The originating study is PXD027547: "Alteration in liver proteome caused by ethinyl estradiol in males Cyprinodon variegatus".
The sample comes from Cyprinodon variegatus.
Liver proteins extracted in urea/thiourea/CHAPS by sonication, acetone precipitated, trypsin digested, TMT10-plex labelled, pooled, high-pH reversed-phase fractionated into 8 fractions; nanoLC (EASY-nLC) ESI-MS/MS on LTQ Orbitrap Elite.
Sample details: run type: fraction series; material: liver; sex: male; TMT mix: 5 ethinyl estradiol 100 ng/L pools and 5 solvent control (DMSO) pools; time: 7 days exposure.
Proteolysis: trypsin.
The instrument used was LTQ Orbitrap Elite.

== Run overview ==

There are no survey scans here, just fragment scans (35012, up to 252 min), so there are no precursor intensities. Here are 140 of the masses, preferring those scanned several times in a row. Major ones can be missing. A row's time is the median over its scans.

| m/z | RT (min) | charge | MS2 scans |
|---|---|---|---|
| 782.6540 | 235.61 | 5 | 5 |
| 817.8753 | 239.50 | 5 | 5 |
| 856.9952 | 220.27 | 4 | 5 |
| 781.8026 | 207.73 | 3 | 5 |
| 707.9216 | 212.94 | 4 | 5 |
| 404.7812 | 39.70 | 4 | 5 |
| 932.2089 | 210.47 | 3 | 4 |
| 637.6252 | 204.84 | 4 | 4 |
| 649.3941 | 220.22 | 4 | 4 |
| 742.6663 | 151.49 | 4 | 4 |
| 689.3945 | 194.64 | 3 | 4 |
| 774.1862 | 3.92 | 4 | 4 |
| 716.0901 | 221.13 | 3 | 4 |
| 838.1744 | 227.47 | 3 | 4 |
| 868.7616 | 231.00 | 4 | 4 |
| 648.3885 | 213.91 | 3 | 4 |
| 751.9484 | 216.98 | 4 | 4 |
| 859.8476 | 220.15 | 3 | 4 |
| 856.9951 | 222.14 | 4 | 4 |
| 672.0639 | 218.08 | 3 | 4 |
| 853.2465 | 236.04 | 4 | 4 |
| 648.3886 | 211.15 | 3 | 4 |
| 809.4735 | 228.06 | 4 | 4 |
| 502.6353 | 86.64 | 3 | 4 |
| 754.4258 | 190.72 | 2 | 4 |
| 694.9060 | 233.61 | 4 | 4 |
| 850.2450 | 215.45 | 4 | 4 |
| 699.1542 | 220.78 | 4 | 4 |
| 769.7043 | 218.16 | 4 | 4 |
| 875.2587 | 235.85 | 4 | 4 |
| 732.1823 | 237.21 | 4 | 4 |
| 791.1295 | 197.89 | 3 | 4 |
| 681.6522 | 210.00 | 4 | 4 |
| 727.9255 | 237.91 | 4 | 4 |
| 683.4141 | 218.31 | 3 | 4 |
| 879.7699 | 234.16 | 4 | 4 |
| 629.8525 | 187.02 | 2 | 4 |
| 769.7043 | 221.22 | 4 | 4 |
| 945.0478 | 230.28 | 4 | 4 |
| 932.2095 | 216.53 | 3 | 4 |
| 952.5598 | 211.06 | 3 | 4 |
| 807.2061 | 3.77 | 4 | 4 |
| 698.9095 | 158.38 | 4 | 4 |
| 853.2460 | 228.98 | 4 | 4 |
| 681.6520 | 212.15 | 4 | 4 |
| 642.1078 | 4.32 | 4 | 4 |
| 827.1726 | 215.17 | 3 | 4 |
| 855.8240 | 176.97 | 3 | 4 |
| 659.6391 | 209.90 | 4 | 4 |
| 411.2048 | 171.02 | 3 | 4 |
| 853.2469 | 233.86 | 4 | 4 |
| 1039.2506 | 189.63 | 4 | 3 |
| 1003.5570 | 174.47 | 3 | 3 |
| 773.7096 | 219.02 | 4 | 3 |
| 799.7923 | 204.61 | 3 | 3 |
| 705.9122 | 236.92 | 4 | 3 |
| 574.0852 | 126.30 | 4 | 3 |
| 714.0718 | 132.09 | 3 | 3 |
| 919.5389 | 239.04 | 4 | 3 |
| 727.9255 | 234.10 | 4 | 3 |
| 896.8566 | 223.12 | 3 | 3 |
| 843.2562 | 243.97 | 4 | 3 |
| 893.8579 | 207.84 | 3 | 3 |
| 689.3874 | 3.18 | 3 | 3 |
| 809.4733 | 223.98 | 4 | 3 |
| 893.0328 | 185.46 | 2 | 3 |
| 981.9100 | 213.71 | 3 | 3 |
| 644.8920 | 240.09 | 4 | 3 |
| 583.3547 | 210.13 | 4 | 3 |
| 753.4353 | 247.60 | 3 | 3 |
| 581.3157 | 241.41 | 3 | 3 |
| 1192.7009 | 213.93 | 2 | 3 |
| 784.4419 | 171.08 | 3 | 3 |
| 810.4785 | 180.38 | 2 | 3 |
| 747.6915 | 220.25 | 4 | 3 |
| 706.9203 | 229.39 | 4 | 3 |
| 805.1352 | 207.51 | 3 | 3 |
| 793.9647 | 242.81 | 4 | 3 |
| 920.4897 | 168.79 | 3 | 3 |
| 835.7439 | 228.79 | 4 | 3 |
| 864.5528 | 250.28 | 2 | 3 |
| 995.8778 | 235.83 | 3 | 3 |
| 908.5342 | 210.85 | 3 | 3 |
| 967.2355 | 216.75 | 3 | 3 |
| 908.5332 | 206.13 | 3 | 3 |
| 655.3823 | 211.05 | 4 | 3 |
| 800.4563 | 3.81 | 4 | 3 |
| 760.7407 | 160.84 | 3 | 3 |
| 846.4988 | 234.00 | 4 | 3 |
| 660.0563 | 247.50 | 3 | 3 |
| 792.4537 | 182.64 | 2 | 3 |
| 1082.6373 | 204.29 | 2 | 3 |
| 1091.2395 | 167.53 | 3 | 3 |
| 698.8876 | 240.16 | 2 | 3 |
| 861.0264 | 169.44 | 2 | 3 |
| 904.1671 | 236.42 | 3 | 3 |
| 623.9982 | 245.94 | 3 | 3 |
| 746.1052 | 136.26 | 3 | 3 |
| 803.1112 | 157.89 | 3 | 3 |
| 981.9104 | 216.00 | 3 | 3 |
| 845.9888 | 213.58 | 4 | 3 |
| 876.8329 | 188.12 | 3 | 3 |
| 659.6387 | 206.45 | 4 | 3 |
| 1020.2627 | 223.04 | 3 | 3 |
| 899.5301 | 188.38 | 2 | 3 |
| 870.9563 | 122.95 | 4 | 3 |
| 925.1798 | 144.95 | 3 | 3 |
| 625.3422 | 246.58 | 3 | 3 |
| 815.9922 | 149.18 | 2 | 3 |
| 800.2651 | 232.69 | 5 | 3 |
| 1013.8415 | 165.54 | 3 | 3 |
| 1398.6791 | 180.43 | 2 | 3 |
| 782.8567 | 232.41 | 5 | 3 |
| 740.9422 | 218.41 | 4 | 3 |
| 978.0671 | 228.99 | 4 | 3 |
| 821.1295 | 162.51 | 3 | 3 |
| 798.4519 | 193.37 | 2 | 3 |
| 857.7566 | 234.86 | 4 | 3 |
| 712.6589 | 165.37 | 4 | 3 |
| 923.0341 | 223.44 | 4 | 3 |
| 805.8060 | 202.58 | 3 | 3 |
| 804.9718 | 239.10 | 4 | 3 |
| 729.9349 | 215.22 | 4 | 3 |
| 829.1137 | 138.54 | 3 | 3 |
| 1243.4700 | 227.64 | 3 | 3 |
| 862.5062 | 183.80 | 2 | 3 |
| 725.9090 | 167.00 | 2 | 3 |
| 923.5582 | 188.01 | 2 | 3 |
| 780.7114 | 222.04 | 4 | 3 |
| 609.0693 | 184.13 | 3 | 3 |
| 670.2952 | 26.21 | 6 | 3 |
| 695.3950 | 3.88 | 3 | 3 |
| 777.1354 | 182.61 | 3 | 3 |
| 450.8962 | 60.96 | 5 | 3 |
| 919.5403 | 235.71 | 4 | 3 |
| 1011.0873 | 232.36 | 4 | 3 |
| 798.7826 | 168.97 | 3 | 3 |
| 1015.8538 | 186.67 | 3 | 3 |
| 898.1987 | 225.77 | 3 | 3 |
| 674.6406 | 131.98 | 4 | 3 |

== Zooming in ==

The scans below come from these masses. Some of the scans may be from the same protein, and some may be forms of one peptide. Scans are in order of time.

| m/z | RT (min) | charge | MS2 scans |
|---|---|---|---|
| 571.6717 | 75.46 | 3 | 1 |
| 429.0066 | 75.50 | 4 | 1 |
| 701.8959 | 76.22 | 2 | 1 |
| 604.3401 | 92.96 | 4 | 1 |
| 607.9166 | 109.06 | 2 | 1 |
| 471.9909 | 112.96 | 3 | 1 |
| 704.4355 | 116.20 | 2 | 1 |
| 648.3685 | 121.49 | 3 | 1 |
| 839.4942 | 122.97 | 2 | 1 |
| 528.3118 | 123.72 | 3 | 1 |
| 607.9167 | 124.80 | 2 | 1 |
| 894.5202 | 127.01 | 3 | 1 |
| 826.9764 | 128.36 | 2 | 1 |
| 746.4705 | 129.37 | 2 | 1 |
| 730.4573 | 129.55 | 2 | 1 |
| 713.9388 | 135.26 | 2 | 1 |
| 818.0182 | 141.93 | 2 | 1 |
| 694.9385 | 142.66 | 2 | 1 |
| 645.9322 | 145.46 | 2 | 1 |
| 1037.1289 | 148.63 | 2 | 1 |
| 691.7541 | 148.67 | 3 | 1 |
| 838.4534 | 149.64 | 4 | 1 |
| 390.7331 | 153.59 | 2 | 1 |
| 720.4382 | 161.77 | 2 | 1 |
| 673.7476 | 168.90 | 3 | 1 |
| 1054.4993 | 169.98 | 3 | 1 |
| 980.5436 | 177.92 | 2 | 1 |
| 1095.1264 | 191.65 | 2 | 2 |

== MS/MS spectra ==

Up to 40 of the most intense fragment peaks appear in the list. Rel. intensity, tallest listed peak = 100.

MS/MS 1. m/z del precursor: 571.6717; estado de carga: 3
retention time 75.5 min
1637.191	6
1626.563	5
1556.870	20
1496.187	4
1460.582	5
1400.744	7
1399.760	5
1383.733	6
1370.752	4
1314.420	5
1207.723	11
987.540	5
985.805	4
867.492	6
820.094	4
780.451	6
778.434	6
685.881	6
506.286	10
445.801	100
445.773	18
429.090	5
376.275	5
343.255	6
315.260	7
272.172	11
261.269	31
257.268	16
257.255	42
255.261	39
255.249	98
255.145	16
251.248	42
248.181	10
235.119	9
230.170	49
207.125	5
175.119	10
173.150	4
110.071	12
Possible peptides:
1. (tmt)-IGYTWK(tmt)PHPR (0.90)
Source protein: Medium-chain acyl-CoA ligase ACSF2, mitochondrial (A0A3Q2E2I4)
Ion assignments:
mz,ion
110.071,imm. H
175.119,y1
230.170,tag ion
255.145,y2-NH3
272.172,y2
315.260,a1
343.255,b1
506.286,y4
685.881,y9^2
1207.723,b6
1370.752,y9

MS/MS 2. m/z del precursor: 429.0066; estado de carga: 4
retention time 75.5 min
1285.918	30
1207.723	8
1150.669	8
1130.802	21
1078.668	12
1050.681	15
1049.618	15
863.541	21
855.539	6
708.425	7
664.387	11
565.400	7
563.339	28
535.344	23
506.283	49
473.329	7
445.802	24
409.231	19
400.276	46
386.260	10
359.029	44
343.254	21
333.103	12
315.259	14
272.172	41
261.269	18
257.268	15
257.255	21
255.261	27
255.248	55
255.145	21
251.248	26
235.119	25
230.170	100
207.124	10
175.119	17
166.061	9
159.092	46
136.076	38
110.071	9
Same neutral mass as scan 1, in a different charge state and at about the same time. Recurring here: scan 1's b1, b6, y1, y2 and y4.
Possible peptides:
1. (tmt)-IGYTWK(tmt)PHPR (0.99)
Source protein: Medium-chain acyl-CoA ligase ACSF2, mitochondrial (A0A3Q2E2I4)
Ion assignments:
mz,ion
110.071,imm. H
136.076,imm. Y
159.092,imm. W
175.119,y1
207.124,int. PH-CO
230.170,tag ion
235.119,int. PH
255.145,y2-NH3
272.172,y2
315.259,a1
343.254,b1
400.276,b2
409.231,y3
506.283,y4
535.344,a3
563.339,b3
664.387,b4
863.541,y5
1049.618,y6
1150.669,y7
1207.723,b6

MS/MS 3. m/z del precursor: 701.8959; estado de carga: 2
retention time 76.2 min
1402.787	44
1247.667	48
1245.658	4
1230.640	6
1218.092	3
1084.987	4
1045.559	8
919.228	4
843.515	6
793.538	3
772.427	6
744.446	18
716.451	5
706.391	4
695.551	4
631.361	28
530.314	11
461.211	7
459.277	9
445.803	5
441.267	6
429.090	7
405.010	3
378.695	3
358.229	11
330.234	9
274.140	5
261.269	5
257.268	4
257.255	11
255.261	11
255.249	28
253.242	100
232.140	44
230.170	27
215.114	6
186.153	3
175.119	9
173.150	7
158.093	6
Possible peptides:
1. (tmt)-QTATLVVGGDGR (0.99)
Source protein: Phosphoglucomutase 1 (A0A3Q2CA10)
Ion assignments:
mz,ion
158.093,y1-NH3
175.119,y1
215.114,y2-NH3
230.170,tag ion
232.140,y2
274.140,int. TAT
330.234,a1
358.229,b1
441.267,b2-H2O
459.277,b2
461.211,y5
530.314,b3
631.361,b4
716.451,a5
744.446,b5
772.427,y8
843.515,b6
1045.559,y11
1402.787,precursor

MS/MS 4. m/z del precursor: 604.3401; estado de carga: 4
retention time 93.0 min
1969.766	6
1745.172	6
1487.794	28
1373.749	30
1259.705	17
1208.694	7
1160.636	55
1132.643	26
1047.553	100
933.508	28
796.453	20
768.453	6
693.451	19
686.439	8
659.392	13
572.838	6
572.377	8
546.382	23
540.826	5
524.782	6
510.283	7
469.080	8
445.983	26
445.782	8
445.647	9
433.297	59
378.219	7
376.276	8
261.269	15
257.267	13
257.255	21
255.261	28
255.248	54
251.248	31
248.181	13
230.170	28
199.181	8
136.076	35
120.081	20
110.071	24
Possible peptides:
1. (tmt)-GATLSHHNIVNNAYFIGK(tmt) (0.99)
Source protein: Medium-chain acyl-CoA ligase ACSF2, mitochondrial (A0A3Q2E2I4)
Ion assignments:
mz,ion
110.071,imm. H
120.081,imm. F
136.076,imm. Y
230.170,tag ion
376.276,y1
433.297,y2
546.382,y3
659.392,b5
693.451,y4
768.453,a6
796.453,b6
933.508,b7
1047.553,b8
1132.643,a9
1160.636,b9
1259.705,b10
1373.749,b11
1487.794,b12

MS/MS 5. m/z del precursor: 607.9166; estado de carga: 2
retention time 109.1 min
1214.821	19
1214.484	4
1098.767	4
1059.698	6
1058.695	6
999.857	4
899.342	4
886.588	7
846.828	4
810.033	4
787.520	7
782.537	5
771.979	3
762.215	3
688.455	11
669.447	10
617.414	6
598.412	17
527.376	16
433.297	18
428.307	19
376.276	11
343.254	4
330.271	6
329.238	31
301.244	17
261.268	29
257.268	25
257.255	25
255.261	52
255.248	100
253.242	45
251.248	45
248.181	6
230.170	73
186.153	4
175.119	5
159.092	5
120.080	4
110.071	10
Possible peptides:
1. (tmt)-VNLILGK(tmt) (0.85)
Source protein: Bactericidal permeability-increasing protein (A0A3Q2DMG4)
Ion assignments:
mz,ion
230.170,tag ion
301.244,a1
329.238,b1
376.276,y1
433.297,y2
669.447,b4
782.537,b5
886.588,y6
1214.821,precursor

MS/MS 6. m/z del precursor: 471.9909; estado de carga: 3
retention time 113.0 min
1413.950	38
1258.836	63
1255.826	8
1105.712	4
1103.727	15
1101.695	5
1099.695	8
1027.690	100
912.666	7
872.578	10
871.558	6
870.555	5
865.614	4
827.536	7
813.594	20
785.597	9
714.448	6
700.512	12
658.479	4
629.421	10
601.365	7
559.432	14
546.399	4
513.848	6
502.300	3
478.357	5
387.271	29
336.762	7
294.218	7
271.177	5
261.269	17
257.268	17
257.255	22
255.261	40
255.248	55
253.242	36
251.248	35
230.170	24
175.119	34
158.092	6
Possible peptides:
1. (tmt)-K(tmt)LVIDVIR (0.90)
2. (tmt)-K(tmt)LIVDVIR (0.05)
Two adjacent residues could be the other way round.
Source protein: Structural maintenance of chromosomes protein (A0A3Q2G6I9)
Ion assignments for the leading candidate:
mz,ion
158.092,y1-NH3
175.119,y1
230.170,tag ion
271.177,y2-NH3
294.218,b1^2
387.271,y3
502.300,y4
559.432,a1
700.512,b2
714.448,y6
827.536,y7
912.666,b4
1027.690,b5
1413.950,precursor

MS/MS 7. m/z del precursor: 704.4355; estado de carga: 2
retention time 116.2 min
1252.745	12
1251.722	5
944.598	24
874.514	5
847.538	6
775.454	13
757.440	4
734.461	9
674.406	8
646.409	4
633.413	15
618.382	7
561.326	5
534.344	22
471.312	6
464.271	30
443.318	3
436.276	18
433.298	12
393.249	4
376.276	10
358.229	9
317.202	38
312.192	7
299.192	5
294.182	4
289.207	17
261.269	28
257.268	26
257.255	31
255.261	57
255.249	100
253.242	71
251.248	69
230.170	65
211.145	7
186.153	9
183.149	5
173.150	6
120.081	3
Possible peptides:
1. (tmt)-SFPLTVTGK(tmt) (0.99)
Source protein: Medium-chain acyl-CoA ligase ACSF2, mitochondrial (A0A3Q2E2I4)
Ion assignments:
mz,ion
120.081,imm. F
230.170,tag ion
289.207,a1
294.182,int. PLT-H2O
312.192,int. PLT
317.202,b1
376.276,y1
433.298,y2
436.276,a2
464.271,b2
534.344,y3
561.326,b3
633.413,y4
646.409,a4
674.406,b4
734.461,y5
757.440,b5-H2O
775.454,b5
847.538,y6
944.598,y7

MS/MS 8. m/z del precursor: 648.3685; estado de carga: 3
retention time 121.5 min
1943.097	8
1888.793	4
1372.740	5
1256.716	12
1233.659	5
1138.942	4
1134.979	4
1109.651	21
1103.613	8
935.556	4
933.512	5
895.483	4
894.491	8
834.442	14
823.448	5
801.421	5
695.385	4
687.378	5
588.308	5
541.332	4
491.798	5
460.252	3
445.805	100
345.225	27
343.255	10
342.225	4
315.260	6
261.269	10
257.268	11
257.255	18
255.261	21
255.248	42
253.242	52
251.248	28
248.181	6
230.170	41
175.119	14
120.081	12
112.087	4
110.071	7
Possible peptides:
1. (tmt)-LPDREAVVFVQDGIR (0.99)
Source protein: Medium-chain acyl-CoA ligase ACSF2, mitochondrial (A0A3Q2E2I4)
Ion assignments:
mz,ion
112.087,imm. R-NH3
120.081,imm. F
175.119,y1
230.170,tag ion
315.260,a1
343.255,b1
345.225,y3
460.252,y4
588.308,y5
687.378,y6
823.448,b5-NH3
834.442,y7
894.491,b6-NH3
933.512,y8
1103.613,y10
1109.651,b8
1256.716,b9
1943.097,precursor

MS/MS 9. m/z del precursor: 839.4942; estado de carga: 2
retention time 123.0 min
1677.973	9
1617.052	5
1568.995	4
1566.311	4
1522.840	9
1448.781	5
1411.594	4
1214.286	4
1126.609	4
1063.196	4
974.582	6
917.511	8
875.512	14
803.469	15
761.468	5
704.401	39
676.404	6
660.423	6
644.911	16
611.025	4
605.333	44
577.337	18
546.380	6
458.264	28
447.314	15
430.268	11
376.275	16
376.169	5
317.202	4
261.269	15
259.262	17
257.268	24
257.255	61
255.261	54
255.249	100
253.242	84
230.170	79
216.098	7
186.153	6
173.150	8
Possible peptides:
1. (tmt)-PMFVVNTNVAK(tmt) (0.99)
Source protein: Macrophage migration inhibitory factor (A0A3Q2EGT6)
Ion assignments:
mz,ion
230.170,tag ion
376.275,y1
430.268,a2
447.314,y2
458.264,b2
546.380,y3
577.337,a3
605.333,b3
660.423,y4
676.404,a4
704.401,b4
761.468,y5
803.469,b5
875.512,y6
917.511,b6
974.582,y7
1677.973,precursor

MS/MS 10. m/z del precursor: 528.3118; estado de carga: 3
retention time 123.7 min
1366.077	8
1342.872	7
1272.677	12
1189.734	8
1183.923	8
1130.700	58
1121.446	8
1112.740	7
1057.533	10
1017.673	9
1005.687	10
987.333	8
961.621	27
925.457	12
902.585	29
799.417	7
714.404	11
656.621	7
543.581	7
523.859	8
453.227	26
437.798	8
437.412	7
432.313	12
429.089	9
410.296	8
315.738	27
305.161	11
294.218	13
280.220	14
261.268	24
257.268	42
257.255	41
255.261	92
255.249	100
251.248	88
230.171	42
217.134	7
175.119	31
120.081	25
Possible peptides:
1. (tmt)-K(tmt)APFIDMFR (0.80)
Source protein: Non-lysosomal glucosylceramidase (A0A3Q2E8G8), if the peptide is right
Ion assignments:
mz,ion
120.081,imm. F
175.119,y1
230.171,tag ion
294.218,b1^2
305.161,y2-NH3
453.227,y3
902.585,b4
925.457,y7
1130.700,b6

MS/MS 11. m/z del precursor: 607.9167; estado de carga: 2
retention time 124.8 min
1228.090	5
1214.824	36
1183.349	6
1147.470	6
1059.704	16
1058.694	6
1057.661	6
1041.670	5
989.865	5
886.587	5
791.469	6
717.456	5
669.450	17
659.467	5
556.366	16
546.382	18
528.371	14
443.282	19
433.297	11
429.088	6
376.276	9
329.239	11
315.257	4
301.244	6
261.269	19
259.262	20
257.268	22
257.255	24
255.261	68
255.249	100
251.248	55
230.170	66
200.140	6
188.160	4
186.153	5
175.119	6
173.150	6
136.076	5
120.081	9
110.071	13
The same precursor as scan 5, but 16 min later. Recurring here: that scan's b1, b4, y1, y2 and y6.
Possible peptides:
1. (tmt)-VNLILGK(tmt) (0.95)
Source protein: Bactericidal permeability-increasing protein (A0A3Q2DMG4)
Ion assignments:
mz,ion
230.170,tag ion
301.244,a1
329.239,b1
376.276,y1
433.297,y2
443.282,b2
528.371,a3
546.382,y3
556.366,b3
659.467,y4
669.450,b4
886.587,y6
1214.824,precursor

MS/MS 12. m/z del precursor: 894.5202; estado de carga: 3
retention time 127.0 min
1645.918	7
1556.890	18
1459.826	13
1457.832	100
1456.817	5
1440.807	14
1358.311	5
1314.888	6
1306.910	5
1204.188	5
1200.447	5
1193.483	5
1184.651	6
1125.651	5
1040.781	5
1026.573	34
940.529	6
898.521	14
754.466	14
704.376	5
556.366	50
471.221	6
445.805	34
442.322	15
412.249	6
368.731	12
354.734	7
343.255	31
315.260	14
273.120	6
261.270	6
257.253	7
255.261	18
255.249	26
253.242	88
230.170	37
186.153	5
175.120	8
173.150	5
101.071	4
Possible peptides:
1. (tmt)-IVNPTSGQVVPLGEK(tmt)GEIMVR (0.99)
Source protein: Medium-chain acyl-CoA ligase ACSF2, mitochondrial (A0A3Q2E2I4)
Ion assignments:
mz,ion
101.071,imm. Q
175.120,y1
230.170,tag ion
273.120,int. SGQ
315.260,a1
343.255,b1
442.322,b2
471.221,int. PTSGQ
556.366,b3
704.376,y6
754.466,b5
898.521,b7
1026.573,b8
1125.651,b9
1440.807,y11-NH3
1457.832,y11
1556.890,y12

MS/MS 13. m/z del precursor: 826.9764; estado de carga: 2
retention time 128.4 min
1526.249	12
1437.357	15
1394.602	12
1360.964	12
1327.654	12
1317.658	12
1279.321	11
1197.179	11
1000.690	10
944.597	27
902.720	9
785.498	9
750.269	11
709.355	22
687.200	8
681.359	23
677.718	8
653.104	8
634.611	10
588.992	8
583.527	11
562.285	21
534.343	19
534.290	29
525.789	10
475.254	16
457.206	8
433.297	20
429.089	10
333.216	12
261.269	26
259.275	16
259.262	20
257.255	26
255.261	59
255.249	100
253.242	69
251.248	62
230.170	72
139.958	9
Against scan 7, the neutral mass is about 245.08 Da heavier. Shared peaks include scan 7's y2, y3 and y7. Moved by the same mass: that scan's b1 to 562.285 (b3 here), b2 to 709.355 (b4 here).
Possible peptides:
1. (tmt)-MNSFPLTVTGK(tmt) (0.99)
Source protein: Medium-chain acyl-CoA ligase ACSF2, mitochondrial (A0A3Q2E2I4)
Ion assignments:
mz,ion
230.170,tag ion
333.216,a1
433.297,y2
475.254,b2
534.290,a3
534.343,y3
562.285,b3
681.359,a4
709.355,b4
944.597,y7

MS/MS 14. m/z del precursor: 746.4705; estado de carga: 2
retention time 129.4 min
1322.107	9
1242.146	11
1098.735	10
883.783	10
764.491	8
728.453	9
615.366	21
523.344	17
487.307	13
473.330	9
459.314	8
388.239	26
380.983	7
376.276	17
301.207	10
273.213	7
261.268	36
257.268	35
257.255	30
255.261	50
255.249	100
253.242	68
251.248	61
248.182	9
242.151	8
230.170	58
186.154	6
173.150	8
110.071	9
Possible peptides:
1. (tmt)-ASVQLQLFK(tmt) (0.99)
Source protein: Structural maintenance of chromosomes protein (A0A3Q2G6I9)
Ion assignments:
mz,ion
230.170,tag ion
273.213,a1
301.207,b1
376.276,y1
388.239,b2
459.314,a3
487.307,b3
523.344,y2
615.366,b4
728.453,b5
764.491,y4

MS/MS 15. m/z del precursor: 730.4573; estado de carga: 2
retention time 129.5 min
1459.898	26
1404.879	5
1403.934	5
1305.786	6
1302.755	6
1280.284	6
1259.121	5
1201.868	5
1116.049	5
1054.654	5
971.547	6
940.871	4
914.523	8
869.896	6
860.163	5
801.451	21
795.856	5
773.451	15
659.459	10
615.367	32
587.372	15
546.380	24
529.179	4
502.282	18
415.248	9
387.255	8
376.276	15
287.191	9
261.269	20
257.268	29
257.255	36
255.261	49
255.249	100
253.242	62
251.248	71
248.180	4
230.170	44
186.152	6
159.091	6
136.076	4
Possible peptides:
1. (tmt)-GQSLWIGIK(tmt) (0.99)
Source protein: Vesicle-fusing ATPase (A0A3Q2FJQ8)
Ion assignments:
mz,ion
159.091,imm. W
230.170,tag ion
287.191,b1
376.276,y1
387.255,a2
415.248,b2
502.282,b3
546.380,y3
587.372,y8^2
615.367,b4
659.459,y4
773.451,a5
801.451,b5
914.523,b6
971.547,b7
1459.898,precursor

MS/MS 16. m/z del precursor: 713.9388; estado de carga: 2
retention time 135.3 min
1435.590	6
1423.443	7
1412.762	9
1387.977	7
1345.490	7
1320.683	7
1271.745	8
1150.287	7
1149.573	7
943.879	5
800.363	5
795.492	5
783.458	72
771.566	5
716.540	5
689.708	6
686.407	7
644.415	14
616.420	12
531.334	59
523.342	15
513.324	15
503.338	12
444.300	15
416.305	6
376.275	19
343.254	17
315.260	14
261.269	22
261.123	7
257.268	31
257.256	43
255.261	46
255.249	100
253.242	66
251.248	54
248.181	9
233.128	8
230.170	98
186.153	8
Possible peptides:
1. (tmt)-ITSIPYFK(tmt) (0.99)
Source protein: Phosphoglucomutase 1 (A0A3Q2CA10)
Ion assignments:
mz,ion
230.170,tag ion
315.260,a1
343.254,b1
376.275,y1
416.305,a2
444.300,b2
503.338,a3
513.324,b3-H2O
523.342,y2
531.334,b3
616.420,a4
644.415,b4
686.407,y3
783.458,y4

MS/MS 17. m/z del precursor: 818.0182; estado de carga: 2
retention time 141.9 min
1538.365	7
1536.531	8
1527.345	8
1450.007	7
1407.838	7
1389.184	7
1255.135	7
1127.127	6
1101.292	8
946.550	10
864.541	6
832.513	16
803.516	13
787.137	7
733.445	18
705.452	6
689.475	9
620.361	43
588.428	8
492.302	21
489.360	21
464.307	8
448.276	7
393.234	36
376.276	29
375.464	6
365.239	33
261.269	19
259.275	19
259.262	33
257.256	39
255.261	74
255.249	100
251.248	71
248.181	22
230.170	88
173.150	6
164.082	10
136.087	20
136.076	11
Possible peptides:
1. (tmt)-YVQLVNTVLK(tmt) (0.99)
Source protein: Bactericidal permeability-increasing protein (A0A3Q2DMG4)
Ion assignments:
mz,ion
136.076,imm. Y
230.170,tag ion
365.239,a1
376.276,y1
393.234,b1
464.307,a2
489.360,y2
492.302,b2
588.428,y3
620.361,b3
689.475,y4
705.452,a4
733.445,b4
803.516,y5
832.513,b5
946.550,b6

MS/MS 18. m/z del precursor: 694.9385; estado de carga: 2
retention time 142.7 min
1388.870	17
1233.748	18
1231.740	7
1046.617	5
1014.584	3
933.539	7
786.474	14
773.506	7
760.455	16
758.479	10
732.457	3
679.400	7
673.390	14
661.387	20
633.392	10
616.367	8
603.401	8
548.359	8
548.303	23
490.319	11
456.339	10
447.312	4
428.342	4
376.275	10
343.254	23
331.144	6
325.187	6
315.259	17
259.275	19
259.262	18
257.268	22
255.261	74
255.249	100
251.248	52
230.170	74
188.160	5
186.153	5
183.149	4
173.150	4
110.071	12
Possible peptides:
1. (tmt)-LLC(cam)GLLNK(tmt) (0.99)
Source protein: Macrophage migration inhibitory factor (A0A3Q2EGT6)
Ion assignments:
mz,ion
230.170,tag ion
315.259,a1
331.144,int. LC(cam)G
343.254,b1
376.275,y1
428.342,a2
456.339,b2
490.319,y2
603.401,y3
616.367,b3
673.390,b4
758.479,a5
773.506,y5
786.474,b5
933.539,y6
1046.617,y7
1388.870,precursor
Probable second peptide in the scan: (tmt)-FGNIVPLNLAHMTAK(tmt) (3+), giving y2 447.312, b3 548.303, y3 548.359, b4 661.387, y4 679.400, b5 760.455

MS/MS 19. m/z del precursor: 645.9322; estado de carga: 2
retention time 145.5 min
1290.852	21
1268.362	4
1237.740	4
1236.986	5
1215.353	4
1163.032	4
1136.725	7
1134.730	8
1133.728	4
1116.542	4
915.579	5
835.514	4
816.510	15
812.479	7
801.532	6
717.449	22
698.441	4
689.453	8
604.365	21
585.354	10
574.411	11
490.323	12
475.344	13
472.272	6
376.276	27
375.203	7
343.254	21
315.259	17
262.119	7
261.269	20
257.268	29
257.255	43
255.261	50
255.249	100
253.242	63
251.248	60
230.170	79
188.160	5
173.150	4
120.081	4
Possible peptides:
1. (tmt)-LFNLVVK(tmt) (0.99)
Source protein: Vesicle-fusing ATPase (A0A3Q2FJQ8)
Ion assignments:
mz,ion
120.081,imm. F
230.170,tag ion
315.259,a1
343.254,b1
375.203,int. FNL
376.276,y1
475.344,y2
490.323,b2
574.411,y3
604.365,b3
689.453,a4
717.449,b4
801.532,y5
816.510,b5
915.579,b6
1290.852,precursor
Probable second peptide in the scan: (tmt)-AGNIINMASVASSIK(tmt) (3+), giving b3 472.272, b4 585.354, b5 698.441, b6 812.479

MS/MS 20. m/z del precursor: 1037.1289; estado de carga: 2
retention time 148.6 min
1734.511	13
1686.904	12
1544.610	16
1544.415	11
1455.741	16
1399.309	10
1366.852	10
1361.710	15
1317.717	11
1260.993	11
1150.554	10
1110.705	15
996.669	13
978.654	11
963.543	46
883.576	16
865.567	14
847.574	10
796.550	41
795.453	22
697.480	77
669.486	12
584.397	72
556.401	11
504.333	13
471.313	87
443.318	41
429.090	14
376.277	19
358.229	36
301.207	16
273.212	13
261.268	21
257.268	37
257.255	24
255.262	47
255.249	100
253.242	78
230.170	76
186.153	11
Possible peptides:
1. (tmt)-AGIILVSLNPAYQQK(tmt) (0.99)
Source protein: Medium-chain acyl-CoA ligase ACSF2, mitochondrial (A0A3Q2E2I4)
Ion assignments:
mz,ion
230.170,tag ion
273.212,a1
301.207,b1
358.229,b2
376.277,y1
443.318,a3
471.313,b3
504.333,y2
556.401,a4
584.397,b4
669.486,a5
697.480,b5
795.453,y4
796.550,b6
865.567,b7-H2O
883.576,b7
963.543,y6
978.654,b8-H2O
996.669,b8
1110.705,b9

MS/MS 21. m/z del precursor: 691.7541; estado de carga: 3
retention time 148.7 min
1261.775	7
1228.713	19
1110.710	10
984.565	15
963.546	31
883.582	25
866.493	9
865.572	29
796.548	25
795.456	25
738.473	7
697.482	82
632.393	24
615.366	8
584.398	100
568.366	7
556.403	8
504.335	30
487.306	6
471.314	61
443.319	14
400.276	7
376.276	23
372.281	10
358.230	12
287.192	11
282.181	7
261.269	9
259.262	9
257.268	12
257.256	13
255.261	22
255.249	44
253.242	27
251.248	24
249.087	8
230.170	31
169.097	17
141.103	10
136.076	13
Same neutral mass as scan 20, at another charge and at about the same time. The peaks in common include scan 20's b5, b6, b7, b9, y1, y2, y4 and y6.
Possible peptides:
1. (tmt)-AGIILVSLNPAYQQK(tmt) (0.99)
Source protein: Medium-chain acyl-CoA ligase ACSF2, mitochondrial (A0A3Q2E2I4)
Ion assignments:
mz,ion
136.076,imm. Y
141.103,int. PA-CO
169.097,int. PA
230.170,tag ion
358.230,b2
376.276,y1
443.319,a3
471.314,b3
487.306,y2-NH3
504.335,y2
556.403,a4
584.398,b4
615.366,y3-NH3
632.393,y3
697.482,b5
795.456,y4
796.548,b6
865.572,b7-H2O
866.493,y5
883.582,b7
963.546,y6
1110.710,b9
1261.775,b11-NH3

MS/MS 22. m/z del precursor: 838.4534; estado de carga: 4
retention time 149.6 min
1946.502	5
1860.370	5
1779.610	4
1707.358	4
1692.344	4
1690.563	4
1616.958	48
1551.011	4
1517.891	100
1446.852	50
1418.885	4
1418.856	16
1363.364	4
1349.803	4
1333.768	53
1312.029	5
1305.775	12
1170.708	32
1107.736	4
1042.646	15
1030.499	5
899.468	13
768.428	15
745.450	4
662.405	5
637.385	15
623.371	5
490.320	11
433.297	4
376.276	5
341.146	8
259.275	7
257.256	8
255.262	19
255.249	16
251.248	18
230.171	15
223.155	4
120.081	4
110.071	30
Possible peptides:
1. (tmt)-AMGK(tmt)PVQYIAVHINPDQMMMFGGK(tmt) (0.99)
Source protein: Macrophage migration inhibitory factor (A0A3Q2EGT6)
Ion assignments:
mz,ion
110.071,imm. H
120.081,imm. F
230.171,tag ion
341.146,int. PDQ
376.276,y1
433.297,y2
490.320,y3
637.385,y4
768.428,y5
899.468,y6
1030.499,y7
1042.646,b6
1170.708,b7
1305.775,a8
1333.768,b8
1418.856,a9
1446.852,b9
1517.891,b10
1616.958,b11

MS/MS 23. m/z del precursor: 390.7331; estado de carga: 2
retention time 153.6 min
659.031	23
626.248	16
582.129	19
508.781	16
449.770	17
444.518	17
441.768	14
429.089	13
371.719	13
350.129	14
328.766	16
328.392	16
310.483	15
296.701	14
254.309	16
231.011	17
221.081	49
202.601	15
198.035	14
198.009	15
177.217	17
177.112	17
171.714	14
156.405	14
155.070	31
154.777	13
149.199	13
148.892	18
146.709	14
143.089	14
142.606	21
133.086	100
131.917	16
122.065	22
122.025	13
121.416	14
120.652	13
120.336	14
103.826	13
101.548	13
Possible peptides: no peptide assigned

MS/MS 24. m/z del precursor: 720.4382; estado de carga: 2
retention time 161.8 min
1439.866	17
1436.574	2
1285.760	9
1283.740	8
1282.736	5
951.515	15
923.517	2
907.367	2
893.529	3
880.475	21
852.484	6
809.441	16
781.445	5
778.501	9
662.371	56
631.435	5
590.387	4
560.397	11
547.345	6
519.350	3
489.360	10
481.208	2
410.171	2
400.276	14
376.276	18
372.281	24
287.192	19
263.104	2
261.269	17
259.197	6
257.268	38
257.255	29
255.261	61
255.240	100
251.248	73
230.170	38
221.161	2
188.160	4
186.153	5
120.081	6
Possible peptides:
1. (tmt)-GIFDFAALK(tmt) (0.99)
Source protein: Phosphoglucomutase 1 (A0A3Q2CA10)
Ion assignments:
mz,ion
120.081,imm. F
230.170,tag ion
259.197,a1
287.192,b1
372.281,a2
376.276,y1
400.276,b2
410.171,int. FDF
481.208,int. FDFA
489.360,y2
519.350,a3
547.345,b3
560.397,y3
631.435,y4
662.371,b4
778.501,y5
781.445,a5
809.441,b5
852.484,a6
880.475,b6
893.529,y6
923.517,a7
951.515,b7
1439.866,precursor

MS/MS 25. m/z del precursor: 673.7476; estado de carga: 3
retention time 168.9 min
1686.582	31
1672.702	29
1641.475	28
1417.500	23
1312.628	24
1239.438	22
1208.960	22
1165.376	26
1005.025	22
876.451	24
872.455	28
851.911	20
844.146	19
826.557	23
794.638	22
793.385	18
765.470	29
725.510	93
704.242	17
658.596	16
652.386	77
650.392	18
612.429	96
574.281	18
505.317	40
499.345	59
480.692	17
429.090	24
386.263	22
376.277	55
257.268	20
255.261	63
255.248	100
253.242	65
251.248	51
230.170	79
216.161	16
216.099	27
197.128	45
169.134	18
Possible peptides:
1. (tmt)-VGLLLTNSQVIFEK(tmt) (0.99)
Source protein: Vesicle-fusing ATPase (A0A3Q2FJQ8)
Ion assignments:
mz,ion
230.170,tag ion
376.277,y1
386.263,b2
499.345,b3
505.317,y2
612.429,b4
652.386,y3
725.510,b5
765.470,y4
826.557,b6

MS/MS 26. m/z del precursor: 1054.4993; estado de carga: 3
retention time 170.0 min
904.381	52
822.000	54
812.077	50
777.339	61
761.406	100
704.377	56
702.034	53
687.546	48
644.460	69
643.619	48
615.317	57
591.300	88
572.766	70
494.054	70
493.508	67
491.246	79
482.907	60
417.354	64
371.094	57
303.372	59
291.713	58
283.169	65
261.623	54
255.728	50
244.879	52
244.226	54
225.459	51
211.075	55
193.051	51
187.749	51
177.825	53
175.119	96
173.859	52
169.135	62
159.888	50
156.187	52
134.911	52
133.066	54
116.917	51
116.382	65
Possible peptides:
1. (tmt)-EMTIGYGTTENSPVTFLGC(cam)PLDNMER (0.60)
Source protein: Medium-chain acyl-CoA ligase ACSF2, mitochondrial (A0A3Q2E2I4), if the peptide is right
Ion assignments:
mz,ion
175.119,y1
591.300,b3
704.377,b4
761.406,b5

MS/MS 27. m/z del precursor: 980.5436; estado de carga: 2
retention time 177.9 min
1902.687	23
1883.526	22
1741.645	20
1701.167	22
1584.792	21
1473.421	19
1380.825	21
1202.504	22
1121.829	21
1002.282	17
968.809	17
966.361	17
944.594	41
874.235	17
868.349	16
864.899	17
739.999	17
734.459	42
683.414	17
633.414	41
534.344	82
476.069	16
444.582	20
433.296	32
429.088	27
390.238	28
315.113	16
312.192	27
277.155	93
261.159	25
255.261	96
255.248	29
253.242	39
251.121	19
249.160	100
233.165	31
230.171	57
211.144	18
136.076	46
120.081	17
Relative to scan 13, this peptide measures about 307.13 Da heavier. Recurring here: that scan's y2, y3 and y7.
Possible peptides:
1. YILFMNSFPLTVTGK(tmt) (0.99)
Source protein: Medium-chain acyl-CoA ligase ACSF2, mitochondrial (A0A3Q2E2I4)
Ion assignments:
mz,ion
120.081,imm. F
136.076,imm. Y
211.144,int. PL
230.171,tag ion
233.165,int. LF-CO
249.160,a2
261.159,int. LF
277.155,b2
312.192,int. PLT
390.238,b3
433.296,y2
534.344,y3
633.414,y4
734.459,y5
944.594,y7

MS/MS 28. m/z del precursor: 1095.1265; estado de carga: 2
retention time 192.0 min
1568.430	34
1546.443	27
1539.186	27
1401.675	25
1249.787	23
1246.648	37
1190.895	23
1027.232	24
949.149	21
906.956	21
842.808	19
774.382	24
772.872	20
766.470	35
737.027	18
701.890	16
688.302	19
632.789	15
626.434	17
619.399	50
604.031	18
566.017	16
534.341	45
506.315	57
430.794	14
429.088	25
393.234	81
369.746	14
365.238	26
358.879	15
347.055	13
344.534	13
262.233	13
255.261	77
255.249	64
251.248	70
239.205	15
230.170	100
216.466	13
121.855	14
Relative to scan 27, this peptide measures about 229.17 Da heavier. The peaks in common include scan 27's y3. Moved by the same mass: scan 27's b2 to 506.315, b3 to 619.399.
Possible peptides:
1. (tmt)-YILFMNSFPLTVTGK(tmt) (0.65)
Source protein: Medium-chain acyl-CoA ligase ACSF2, mitochondrial (A0A3Q2E2I4), if the peptide is right
Ion assignments:
mz,ion
230.170,tag ion
365.238,a1
393.234,b1
506.315,b2
534.341,y3
619.399,b3
766.470,b4

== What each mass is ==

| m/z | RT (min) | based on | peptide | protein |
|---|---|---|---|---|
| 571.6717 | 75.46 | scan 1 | (tmt)-IGYTWK(tmt)PHPR | Medium-chain acyl-CoA ligase ACSF2, mitochondrial (A0A3Q2E2I4) |
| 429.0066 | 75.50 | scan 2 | (tmt)-IGYTWK(tmt)PHPR | Medium-chain acyl-CoA ligase ACSF2, mitochondrial (A0A3Q2E2I4) |
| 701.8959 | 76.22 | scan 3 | (tmt)-QTATLVVGGDGR | Phosphoglucomutase 1 (A0A3Q2CA10) |
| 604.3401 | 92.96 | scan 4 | (tmt)-GATLSHHNIVNNAYFIGK(tmt) | Medium-chain acyl-CoA ligase ACSF2, mitochondrial (A0A3Q2E2I4) |
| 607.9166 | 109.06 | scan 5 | (tmt)-VNLILGK(tmt) | Bactericidal permeability-increasing protein (A0A3Q2DMG4) |
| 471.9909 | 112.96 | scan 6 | (tmt)-K(tmt)LVIDVIR | Structural maintenance of chromosomes protein (A0A3Q2G6I9) |
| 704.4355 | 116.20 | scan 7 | (tmt)-SFPLTVTGK(tmt) | Medium-chain acyl-CoA ligase ACSF2, mitochondrial (A0A3Q2E2I4) |
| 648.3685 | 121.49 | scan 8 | (tmt)-LPDREAVVFVQDGIR | Medium-chain acyl-CoA ligase ACSF2, mitochondrial (A0A3Q2E2I4) |
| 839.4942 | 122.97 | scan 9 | (tmt)-PMFVVNTNVAK(tmt) | Macrophage migration inhibitory factor (A0A3Q2EGT6) |
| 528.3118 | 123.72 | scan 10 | (tmt)-K(tmt)APFIDMFR (uncertain) | Non-lysosomal glucosylceramidase (A0A3Q2E8G8), if the peptide is right |
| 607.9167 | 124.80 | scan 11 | (tmt)-VNLILGK(tmt) | Bactericidal permeability-increasing protein (A0A3Q2DMG4) |
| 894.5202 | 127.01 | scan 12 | (tmt)-IVNPTSGQVVPLGEK(tmt)GEIMVR | Medium-chain acyl-CoA ligase ACSF2, mitochondrial (A0A3Q2E2I4) |
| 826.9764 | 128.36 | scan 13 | (tmt)-MNSFPLTVTGK(tmt) | Medium-chain acyl-CoA ligase ACSF2, mitochondrial (A0A3Q2E2I4) |
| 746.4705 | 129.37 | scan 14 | (tmt)-ASVQLQLFK(tmt) | Structural maintenance of chromosomes protein (A0A3Q2G6I9) |
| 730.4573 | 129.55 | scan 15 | (tmt)-GQSLWIGIK(tmt) | Vesicle-fusing ATPase (A0A3Q2FJQ8) |
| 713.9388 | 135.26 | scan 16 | (tmt)-ITSIPYFK(tmt) | Phosphoglucomutase 1 (A0A3Q2CA10) |
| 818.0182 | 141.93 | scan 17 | (tmt)-YVQLVNTVLK(tmt) | Bactericidal permeability-increasing protein (A0A3Q2DMG4) |
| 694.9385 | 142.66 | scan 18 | (tmt)-LLC(cam)GLLNK(tmt) | Macrophage migration inhibitory factor (A0A3Q2EGT6) |
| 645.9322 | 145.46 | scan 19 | (tmt)-LFNLVVK(tmt) | Vesicle-fusing ATPase (A0A3Q2FJQ8) |
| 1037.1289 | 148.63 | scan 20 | (tmt)-AGIILVSLNPAYQQK(tmt) | Medium-chain acyl-CoA ligase ACSF2, mitochondrial (A0A3Q2E2I4) |
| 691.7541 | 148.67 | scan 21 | (tmt)-AGIILVSLNPAYQQK(tmt) | Medium-chain acyl-CoA ligase ACSF2, mitochondrial (A0A3Q2E2I4) |
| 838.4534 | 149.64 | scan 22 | (tmt)-AMGK(tmt)PVQYIAVHINPDQMMMFGGK(tmt) | Macrophage migration inhibitory factor (A0A3Q2EGT6) |
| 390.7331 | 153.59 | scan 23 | not assigned | - |
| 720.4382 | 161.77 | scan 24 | (tmt)-GIFDFAALK(tmt) | Phosphoglucomutase 1 (A0A3Q2CA10) |
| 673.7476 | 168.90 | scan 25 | (tmt)-VGLLLTNSQVIFEK(tmt) | Vesicle-fusing ATPase (A0A3Q2FJQ8) |
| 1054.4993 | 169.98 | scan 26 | (tmt)-EMTIGYGTTENSPVTFLGC(cam)PLDNMER (uncertain) | Medium-chain acyl-CoA ligase ACSF2, mitochondrial (A0A3Q2E2I4), if the peptide is right |
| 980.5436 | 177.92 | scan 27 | YILFMNSFPLTVTGK(tmt) | Medium-chain acyl-CoA ligase ACSF2, mitochondrial (A0A3Q2E2I4) |
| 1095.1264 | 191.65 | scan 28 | (tmt)-YILFMNSFPLTVTGK(tmt) (uncertain) | Medium-chain acyl-CoA ligase ACSF2, mitochondrial (A0A3Q2E2I4), if the peptide is right |

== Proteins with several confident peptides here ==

- Scans 1, 2, 4, 7, 8, 12, 13, 20, 21 and 27: 8 peptides of Medium-chain acyl-CoA ligase ACSF2, mitochondrial (A0A3Q2E2I4). These scans cover residues 83-97, 145-159, 269-286, 288-297, 439-459 and 580-594 of its 609 residues. Scans 26 and 28 may belong here too.
- Scans 3, 16 and 24: 3 peptides of Phosphoglucomutase 1 (A0A3Q2CA10). These scans cover residues 53-64, 200-208 and 316-323 of its 561 residues.
- Scans 5, 11 and 17: 2 peptides of Bactericidal permeability-increasing protein (A0A3Q2DMG4). These scans cover residues 488-494 and 503-512 of its 535 residues.
- Scans 6 and 14: 2 peptides of Structural maintenance of chromosomes protein (A0A3Q2G6I9). These scans cover residues 219-227 and 592-599 of its 1231 residues.
- Scans 9, 18 and 22: 3 peptides of Macrophage migration inhibitory factor (A0A3Q2EGT6). These scans cover residues 2-12, 30-53 and 79-86 of its 115 residues.
- Scans 15, 19 and 25: 3 peptides of Vesicle-fusing ATPase (A0A3Q2FJQ8). These scans cover residues 143-149, 174-187 and 700-708 of its 746 residues.